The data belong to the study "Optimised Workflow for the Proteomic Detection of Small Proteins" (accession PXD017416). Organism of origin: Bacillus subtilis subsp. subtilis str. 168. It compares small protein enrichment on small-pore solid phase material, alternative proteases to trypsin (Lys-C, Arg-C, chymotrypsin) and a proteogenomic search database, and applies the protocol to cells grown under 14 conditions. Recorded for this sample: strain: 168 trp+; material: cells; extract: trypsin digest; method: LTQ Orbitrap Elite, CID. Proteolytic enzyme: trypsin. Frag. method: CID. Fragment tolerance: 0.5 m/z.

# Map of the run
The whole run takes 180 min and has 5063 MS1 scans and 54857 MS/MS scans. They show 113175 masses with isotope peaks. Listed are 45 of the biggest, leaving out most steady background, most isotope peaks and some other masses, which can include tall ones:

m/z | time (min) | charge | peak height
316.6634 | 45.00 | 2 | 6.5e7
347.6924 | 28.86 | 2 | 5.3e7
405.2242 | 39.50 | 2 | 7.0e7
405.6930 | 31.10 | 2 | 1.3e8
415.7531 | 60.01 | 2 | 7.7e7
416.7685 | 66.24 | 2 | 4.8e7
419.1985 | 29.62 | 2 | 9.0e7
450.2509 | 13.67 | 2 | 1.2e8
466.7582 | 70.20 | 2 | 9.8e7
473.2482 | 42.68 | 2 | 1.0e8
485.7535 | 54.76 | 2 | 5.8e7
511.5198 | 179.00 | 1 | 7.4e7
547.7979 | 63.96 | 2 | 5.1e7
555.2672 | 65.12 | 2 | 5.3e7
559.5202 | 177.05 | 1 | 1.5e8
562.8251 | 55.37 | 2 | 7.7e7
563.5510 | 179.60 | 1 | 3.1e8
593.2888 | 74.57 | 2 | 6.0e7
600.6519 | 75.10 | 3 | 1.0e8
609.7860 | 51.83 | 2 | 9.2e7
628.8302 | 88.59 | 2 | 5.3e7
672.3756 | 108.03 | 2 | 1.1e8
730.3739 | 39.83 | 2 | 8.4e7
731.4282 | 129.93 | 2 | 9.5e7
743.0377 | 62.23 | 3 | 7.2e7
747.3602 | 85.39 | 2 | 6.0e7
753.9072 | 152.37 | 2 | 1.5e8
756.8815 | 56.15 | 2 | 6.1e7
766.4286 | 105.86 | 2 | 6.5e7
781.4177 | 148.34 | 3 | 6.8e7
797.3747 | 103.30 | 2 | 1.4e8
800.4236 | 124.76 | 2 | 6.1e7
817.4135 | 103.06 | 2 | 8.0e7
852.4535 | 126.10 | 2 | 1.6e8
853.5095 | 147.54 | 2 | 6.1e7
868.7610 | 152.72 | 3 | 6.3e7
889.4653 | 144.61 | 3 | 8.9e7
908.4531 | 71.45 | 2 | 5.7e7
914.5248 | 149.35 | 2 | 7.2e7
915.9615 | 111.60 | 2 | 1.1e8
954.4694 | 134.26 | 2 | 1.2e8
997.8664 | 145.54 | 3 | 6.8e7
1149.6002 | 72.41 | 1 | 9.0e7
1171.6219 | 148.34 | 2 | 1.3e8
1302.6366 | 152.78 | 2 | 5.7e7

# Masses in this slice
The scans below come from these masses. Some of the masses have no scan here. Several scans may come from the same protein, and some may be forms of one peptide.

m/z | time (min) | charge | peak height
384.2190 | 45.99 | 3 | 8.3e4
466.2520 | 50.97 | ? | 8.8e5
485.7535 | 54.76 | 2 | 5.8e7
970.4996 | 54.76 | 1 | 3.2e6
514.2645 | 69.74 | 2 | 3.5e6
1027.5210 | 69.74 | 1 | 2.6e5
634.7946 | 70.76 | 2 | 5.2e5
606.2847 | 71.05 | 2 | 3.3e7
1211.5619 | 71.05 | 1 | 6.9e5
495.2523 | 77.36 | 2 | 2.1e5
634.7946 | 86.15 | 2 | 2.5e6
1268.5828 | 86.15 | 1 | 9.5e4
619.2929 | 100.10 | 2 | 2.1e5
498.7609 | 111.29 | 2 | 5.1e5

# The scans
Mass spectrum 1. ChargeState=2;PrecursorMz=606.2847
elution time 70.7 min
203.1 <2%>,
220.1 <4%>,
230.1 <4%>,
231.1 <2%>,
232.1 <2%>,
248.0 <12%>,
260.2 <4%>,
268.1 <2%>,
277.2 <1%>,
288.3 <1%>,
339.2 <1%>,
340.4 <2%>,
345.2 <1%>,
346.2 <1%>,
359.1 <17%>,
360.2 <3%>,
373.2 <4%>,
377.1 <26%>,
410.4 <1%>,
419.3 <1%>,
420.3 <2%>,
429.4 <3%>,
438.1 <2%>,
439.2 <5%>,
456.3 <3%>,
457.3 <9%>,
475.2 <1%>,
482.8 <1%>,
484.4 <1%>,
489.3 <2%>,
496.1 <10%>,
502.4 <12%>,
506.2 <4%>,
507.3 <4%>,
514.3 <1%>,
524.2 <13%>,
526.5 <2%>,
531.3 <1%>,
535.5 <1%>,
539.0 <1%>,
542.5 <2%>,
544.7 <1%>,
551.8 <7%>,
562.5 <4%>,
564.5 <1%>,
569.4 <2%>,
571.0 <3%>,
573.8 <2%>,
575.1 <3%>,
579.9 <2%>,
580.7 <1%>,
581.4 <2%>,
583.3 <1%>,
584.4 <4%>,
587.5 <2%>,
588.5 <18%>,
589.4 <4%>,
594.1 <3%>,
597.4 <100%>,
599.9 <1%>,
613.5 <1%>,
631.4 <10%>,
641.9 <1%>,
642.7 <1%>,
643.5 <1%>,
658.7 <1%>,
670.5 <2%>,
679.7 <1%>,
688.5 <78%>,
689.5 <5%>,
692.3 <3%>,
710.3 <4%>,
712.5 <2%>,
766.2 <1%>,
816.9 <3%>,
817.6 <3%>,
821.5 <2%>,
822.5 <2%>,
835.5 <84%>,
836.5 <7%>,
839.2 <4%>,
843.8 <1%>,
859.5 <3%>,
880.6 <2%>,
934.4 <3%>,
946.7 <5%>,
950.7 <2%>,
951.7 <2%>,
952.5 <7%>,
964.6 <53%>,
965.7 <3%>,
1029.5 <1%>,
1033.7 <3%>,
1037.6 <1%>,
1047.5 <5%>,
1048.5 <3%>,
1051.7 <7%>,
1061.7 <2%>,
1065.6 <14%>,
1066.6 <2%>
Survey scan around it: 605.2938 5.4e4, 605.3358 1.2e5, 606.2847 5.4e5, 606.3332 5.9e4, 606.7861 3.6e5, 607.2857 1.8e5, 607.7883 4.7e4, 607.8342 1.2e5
Match: C(+57.02)SEFGEELIK, probability 99%
Interpreted peaks:
mz,ion
597.4,precursor-H2O^2
835.5,y7
688.5,y6
964.6,y8
377.1,b3
359.1,b3-H2O
1065.6,b9
524.2,b4
502.4,y4
248.0,b2
631.4,y5
952.5,b8
1051.7,y9
836.5,y7 13C
689.5,y6 13C
1047.5,b9-H2O
220.1,a2
260.2,y2
230.1,b2-H2O
506.2,b4-H2O
710.3,b6
934.4,b8-H2O
965.7,y8 13C
1033.7,y9-H2O
692.3,b6-H2O
817.6,y7-H2O
1048.5,b9-H2O 13C
526.5,y9^2
1066.6,b9 13C

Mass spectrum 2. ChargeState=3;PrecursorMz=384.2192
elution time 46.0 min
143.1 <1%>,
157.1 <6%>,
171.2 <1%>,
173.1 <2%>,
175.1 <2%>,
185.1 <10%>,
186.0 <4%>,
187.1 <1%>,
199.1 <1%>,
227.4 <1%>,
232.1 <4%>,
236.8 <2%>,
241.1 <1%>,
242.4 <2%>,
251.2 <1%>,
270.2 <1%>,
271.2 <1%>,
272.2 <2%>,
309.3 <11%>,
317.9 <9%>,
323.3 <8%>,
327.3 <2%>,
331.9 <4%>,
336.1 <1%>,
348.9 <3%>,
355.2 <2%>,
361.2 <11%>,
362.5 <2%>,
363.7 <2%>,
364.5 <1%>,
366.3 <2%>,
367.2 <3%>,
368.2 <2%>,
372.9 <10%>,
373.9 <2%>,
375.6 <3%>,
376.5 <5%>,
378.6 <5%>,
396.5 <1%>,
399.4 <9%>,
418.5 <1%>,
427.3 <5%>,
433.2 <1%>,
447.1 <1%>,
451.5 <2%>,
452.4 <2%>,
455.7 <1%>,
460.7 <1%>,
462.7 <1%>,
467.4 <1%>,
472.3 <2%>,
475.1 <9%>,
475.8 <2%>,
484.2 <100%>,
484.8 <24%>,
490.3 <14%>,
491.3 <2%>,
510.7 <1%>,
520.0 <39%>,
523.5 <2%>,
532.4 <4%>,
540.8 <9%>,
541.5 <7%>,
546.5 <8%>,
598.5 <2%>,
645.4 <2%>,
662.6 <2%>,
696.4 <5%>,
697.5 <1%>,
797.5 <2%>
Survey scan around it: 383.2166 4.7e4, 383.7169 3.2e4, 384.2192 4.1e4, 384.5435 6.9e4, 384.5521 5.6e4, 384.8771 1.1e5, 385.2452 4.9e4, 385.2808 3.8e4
Match: unidentified

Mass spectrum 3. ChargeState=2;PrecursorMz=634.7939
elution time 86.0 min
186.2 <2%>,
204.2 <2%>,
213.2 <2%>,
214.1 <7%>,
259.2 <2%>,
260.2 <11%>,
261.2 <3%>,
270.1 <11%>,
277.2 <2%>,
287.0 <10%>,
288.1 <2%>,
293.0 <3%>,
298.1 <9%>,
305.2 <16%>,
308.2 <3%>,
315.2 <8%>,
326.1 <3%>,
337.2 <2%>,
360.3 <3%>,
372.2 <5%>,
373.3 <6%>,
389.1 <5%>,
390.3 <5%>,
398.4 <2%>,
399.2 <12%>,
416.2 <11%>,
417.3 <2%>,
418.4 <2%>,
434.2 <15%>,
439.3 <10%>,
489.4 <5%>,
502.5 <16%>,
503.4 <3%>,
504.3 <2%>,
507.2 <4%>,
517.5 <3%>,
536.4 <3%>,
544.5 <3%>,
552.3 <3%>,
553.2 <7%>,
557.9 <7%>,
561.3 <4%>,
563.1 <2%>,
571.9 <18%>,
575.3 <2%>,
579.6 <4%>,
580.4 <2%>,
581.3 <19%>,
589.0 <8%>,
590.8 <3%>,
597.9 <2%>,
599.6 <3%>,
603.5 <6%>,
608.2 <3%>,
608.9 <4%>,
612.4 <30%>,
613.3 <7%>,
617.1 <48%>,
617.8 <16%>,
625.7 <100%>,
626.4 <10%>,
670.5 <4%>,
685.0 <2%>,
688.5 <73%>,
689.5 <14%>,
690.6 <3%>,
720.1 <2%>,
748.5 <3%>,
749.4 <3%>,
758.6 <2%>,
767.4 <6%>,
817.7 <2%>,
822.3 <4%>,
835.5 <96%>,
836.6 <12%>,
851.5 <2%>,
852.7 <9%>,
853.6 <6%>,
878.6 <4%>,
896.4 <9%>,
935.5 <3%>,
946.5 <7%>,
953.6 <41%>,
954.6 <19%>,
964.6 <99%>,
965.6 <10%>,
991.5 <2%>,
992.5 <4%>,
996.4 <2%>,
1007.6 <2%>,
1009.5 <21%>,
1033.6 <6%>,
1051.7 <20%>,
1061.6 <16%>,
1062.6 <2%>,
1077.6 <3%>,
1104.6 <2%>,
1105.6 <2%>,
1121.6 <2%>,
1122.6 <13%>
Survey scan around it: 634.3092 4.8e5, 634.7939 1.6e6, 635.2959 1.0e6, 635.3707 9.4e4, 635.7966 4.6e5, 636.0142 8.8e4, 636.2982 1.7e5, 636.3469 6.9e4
Compared with scan 1, this peptide measures about 57.02 Da heavier. The peaks in common include that scan's y2, y4, y6, y7, y8 and y9. Shifted by that mass: that scan's b2 to 305.2, b3 to 434.2, b4 to 581.3, b6 to 767.4, b8 to 1009.5.
Match: (+57.02)-C(+57.02)SEFGEELIK, probability 90%
Interpreted peaks:
mz,ion
625.7,precursor-H2O^2
964.6,y8
835.5,y7
688.5,y6
1009.5,b8
1051.7,y9
581.3,b4
502.5,y4
305.2,b2
434.2,b3
689.5,y6 13C
1122.6,b9
836.6,y7 13C
416.2,b3-H2O
260.2,y2
287.0,b2-H2O
965.6,y8 13C
896.4,b7
946.5,y8-H2O
553.2,a4
767.4,b6
1033.6,y9-H2O
373.3,y3
670.5,y6-H2O
503.4,y4 13C
417.3,b3-H2O 13C
991.5,b8-H2O
277.2,a2

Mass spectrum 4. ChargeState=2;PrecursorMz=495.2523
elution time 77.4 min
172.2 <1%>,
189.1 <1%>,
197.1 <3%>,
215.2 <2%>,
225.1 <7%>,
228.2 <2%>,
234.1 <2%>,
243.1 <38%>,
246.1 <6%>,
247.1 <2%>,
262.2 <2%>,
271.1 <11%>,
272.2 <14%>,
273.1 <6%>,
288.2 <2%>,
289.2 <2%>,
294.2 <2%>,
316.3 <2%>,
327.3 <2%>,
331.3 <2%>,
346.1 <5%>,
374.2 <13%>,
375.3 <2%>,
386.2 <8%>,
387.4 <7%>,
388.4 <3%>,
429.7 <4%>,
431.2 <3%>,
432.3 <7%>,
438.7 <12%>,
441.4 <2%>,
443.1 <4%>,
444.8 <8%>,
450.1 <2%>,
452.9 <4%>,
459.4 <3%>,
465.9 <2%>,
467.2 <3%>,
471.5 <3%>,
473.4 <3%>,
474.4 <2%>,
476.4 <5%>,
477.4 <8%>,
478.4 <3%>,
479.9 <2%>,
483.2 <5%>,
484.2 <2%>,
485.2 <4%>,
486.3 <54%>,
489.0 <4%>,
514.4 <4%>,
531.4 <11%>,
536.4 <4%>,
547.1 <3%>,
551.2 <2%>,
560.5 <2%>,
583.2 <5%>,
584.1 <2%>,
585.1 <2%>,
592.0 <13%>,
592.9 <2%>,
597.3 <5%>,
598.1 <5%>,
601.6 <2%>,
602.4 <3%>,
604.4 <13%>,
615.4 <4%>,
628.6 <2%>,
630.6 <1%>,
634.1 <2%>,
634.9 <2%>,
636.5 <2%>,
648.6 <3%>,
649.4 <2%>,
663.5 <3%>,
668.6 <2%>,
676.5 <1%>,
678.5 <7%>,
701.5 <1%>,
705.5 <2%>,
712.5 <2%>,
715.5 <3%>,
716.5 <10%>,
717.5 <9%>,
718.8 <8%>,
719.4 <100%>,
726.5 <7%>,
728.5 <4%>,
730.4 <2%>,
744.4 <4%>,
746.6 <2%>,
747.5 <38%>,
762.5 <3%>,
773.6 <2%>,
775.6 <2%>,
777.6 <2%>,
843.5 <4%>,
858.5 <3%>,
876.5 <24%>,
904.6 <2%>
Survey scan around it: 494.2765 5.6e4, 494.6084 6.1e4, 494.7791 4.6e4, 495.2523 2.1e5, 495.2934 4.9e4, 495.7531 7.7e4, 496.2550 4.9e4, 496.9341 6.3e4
Match: unidentified

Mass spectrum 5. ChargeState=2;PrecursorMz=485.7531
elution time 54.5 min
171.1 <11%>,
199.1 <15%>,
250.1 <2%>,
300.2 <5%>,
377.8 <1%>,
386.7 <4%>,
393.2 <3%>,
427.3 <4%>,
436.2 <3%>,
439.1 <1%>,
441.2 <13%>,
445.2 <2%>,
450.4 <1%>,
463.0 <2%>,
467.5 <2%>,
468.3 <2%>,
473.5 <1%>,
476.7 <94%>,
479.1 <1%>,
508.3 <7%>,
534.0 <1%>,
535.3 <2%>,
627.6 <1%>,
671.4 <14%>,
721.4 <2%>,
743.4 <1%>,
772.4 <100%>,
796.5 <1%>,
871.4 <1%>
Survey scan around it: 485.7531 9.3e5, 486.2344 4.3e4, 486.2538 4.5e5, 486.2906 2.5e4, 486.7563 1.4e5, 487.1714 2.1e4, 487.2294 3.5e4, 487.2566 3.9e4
Match: VVTYDFAR, probability 99%
Interpreted peaks:
mz,ion
772.4,y6
476.7,precursor-H2O^2
199.1,b2
671.4,y5
171.1,a2
508.3,y4
300.2,b3
427.3,y7-H2O^2
386.7,y6^2
393.2,y3
436.2,y7^2
445.2,b4-H2O

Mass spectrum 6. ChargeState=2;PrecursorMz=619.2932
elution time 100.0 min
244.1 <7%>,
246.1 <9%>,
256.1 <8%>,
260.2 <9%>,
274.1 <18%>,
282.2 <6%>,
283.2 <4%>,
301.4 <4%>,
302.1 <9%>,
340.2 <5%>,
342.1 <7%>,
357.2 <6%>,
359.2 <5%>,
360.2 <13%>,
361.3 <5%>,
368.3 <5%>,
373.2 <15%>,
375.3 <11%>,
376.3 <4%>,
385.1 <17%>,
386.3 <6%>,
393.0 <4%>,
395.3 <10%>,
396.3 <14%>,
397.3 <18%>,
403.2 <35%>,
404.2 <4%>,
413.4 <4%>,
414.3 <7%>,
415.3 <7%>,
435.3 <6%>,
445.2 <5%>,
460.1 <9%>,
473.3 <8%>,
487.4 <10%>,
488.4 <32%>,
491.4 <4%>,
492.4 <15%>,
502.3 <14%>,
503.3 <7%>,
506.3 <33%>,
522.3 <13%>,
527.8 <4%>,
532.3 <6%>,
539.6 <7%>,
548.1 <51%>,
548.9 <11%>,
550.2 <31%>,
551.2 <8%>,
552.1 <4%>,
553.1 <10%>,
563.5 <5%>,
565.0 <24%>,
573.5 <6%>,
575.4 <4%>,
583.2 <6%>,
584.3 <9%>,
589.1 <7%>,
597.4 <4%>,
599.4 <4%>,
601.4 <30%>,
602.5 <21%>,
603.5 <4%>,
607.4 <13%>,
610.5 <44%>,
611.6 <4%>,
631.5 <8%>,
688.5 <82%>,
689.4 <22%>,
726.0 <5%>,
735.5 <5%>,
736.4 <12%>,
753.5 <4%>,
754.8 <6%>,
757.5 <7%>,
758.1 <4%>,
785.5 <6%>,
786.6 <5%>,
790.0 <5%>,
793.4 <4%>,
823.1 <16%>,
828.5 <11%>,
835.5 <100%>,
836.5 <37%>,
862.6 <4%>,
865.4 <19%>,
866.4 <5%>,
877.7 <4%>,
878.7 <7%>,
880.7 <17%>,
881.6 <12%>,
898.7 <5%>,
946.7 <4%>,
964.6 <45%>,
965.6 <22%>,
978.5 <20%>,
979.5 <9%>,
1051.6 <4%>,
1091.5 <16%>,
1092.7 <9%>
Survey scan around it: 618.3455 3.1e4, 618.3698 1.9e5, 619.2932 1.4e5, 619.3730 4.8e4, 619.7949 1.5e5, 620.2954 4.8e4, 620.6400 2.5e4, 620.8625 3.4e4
Relative to scan 1, this peptide measures about 26.02 Da heavier. The peaks in common include that scan's y2, y4, y5, y6, y7, y8 and y9. Moved by the same mass: scan 1's b2 to 274.1, b3 to 403.2, b4 to 550.2, b6 to 736.4, b8 to 978.5.
Match: (+26.02)-C(+57.02)SEFGEELIK, probability 90%
Interpreted peaks:
mz,ion
835.5,y7
688.5,y6
964.6,y8
610.5,precursor-H2O^2
836.5,y7 13C
403.2,b3
550.2,b4
689.4,y6 13C
965.6,y8 13C
978.5,b8
865.4,b7
274.1,b2
385.1,b3-H2O
1091.5,b9
373.2,y3
502.3,y4
522.3,a4
736.4,b6
375.3,a3
979.5,b8 13C
246.1,a2
1092.7,b9 13C
260.2,y2
551.2,b4 13C
256.1,b2-H2O
631.5,y5
386.3,b3-H2O 13C
866.4,b7 13C
404.2,b3 13C
1051.6,y9

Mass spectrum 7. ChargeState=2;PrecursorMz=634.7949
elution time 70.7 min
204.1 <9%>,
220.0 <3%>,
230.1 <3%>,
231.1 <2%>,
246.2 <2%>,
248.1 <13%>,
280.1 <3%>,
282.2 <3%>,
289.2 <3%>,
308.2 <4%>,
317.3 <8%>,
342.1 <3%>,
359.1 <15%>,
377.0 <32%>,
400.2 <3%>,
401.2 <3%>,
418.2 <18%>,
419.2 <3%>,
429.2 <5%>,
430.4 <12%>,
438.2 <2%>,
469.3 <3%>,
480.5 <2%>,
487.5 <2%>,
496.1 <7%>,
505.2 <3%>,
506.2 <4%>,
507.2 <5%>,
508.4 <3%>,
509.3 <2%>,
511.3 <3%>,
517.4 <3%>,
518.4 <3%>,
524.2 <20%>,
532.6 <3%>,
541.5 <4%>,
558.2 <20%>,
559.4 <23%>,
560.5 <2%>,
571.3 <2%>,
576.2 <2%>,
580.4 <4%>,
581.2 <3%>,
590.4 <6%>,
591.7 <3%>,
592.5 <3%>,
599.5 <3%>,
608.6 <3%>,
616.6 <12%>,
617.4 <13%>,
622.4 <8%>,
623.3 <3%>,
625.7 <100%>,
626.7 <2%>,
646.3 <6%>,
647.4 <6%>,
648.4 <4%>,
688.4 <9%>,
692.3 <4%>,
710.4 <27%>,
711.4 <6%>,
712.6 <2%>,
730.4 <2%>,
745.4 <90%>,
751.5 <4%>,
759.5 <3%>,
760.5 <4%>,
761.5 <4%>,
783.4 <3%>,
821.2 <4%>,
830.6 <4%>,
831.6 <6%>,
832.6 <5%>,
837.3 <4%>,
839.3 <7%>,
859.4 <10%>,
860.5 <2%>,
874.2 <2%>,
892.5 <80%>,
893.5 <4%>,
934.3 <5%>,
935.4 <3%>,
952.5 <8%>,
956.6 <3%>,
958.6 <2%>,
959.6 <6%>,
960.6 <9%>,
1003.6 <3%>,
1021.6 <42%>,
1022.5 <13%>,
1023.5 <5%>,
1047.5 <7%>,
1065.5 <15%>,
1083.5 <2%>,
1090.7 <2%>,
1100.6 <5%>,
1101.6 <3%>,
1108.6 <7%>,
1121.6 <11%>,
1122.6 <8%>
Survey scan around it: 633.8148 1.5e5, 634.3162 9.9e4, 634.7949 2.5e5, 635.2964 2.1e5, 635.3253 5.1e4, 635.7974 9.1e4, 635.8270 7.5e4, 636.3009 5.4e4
Match: no confident match

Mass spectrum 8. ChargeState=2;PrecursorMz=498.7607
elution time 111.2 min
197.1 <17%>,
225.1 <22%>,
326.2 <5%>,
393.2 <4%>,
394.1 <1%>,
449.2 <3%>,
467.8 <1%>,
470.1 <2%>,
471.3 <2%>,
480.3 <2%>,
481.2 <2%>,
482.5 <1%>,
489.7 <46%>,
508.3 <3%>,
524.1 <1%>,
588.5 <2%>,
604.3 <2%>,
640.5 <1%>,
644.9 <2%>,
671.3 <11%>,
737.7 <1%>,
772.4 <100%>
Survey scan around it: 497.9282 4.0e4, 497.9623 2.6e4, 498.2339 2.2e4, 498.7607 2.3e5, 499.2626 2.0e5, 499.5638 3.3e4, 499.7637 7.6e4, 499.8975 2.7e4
Relative to scan 5, this peptide measures about 26.02 Da heavier. The peaks in common include scan 5's y3, y4, y5 and y6. Shifted by that mass: scan 5's b2 to 225.1, b3 to 326.2.
Match: (+26.02)-VVTYDFAR, probability 70%
Interpreted peaks:
mz,ion
772.4,y6
489.7,precursor-H2O^2
225.1,b2
197.1,a2
671.3,y5
326.2,b3
393.2,y3
508.3,y4
604.3,b5
394.1,y3 13C

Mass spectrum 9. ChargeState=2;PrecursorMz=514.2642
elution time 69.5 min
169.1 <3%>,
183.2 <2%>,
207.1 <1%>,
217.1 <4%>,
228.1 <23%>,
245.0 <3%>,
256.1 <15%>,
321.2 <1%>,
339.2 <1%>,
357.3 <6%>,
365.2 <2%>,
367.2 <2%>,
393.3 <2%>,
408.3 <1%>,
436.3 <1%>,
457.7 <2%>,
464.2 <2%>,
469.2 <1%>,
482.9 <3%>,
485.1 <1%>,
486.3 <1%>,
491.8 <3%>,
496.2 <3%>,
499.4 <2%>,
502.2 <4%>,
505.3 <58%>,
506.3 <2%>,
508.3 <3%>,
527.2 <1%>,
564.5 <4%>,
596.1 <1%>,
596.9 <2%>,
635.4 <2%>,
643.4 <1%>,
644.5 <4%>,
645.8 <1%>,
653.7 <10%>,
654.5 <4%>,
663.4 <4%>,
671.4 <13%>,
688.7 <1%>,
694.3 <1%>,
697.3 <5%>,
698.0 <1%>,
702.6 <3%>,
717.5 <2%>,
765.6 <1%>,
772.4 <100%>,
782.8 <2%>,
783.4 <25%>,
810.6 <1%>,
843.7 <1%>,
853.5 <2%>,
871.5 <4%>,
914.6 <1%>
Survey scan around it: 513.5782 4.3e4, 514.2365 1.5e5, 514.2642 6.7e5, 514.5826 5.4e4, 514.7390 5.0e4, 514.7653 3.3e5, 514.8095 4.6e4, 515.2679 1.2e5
Against scan 5, this peptide measures about 57.02 Da heavier. Recurring here: that scan's y3, y4, y5 and y6. Shifted by that mass: that scan's b2 to 256.1, b3 to 357.3.
Match: (+57.02)-VVTYDFAR, probability 85%
Interpreted peaks:
mz,ion
772.4,y6
505.3,precursor-H2O^2
228.1,y2-H2O or a2
256.1,b2
671.4,y5
357.3,b3
871.5,y7
508.3,y4
393.3,y3

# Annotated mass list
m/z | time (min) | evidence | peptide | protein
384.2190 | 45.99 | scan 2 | unknown | -
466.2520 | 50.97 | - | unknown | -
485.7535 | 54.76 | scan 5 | VVTYDFAR | icd
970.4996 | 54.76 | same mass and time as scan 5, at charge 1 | VVTYDFAR | icd
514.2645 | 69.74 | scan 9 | (+57.02)-VVTYDFAR | icd
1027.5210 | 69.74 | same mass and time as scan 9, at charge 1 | (+57.02)-VVTYDFAR | icd
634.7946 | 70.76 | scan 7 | unknown | -
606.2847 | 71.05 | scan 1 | C(+57.02)SEFGEELIK | icd
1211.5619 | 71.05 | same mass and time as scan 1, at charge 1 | C(+57.02)SEFGEELIK | icd
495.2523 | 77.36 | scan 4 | unknown | -
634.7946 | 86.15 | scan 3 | (+57.02)-C(+57.02)SEFGEELIK | icd
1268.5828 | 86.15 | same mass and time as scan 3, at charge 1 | (+57.02)-C(+57.02)SEFGEELIK | icd
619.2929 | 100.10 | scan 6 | (+26.02)-C(+57.02)SEFGEELIK | icd
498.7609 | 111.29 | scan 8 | (+26.02)-VVTYDFAR (uncertain) | icd, if the peptide is right

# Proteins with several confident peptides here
- Scans 1, 3, 5, 6 and 9: 2 peptides of Isocitrate dehydrogenase [NADP] (icd, P39126). These scans cover residues 394-401 and 411-420 of its 423 residues. Scan 8 may belong here too.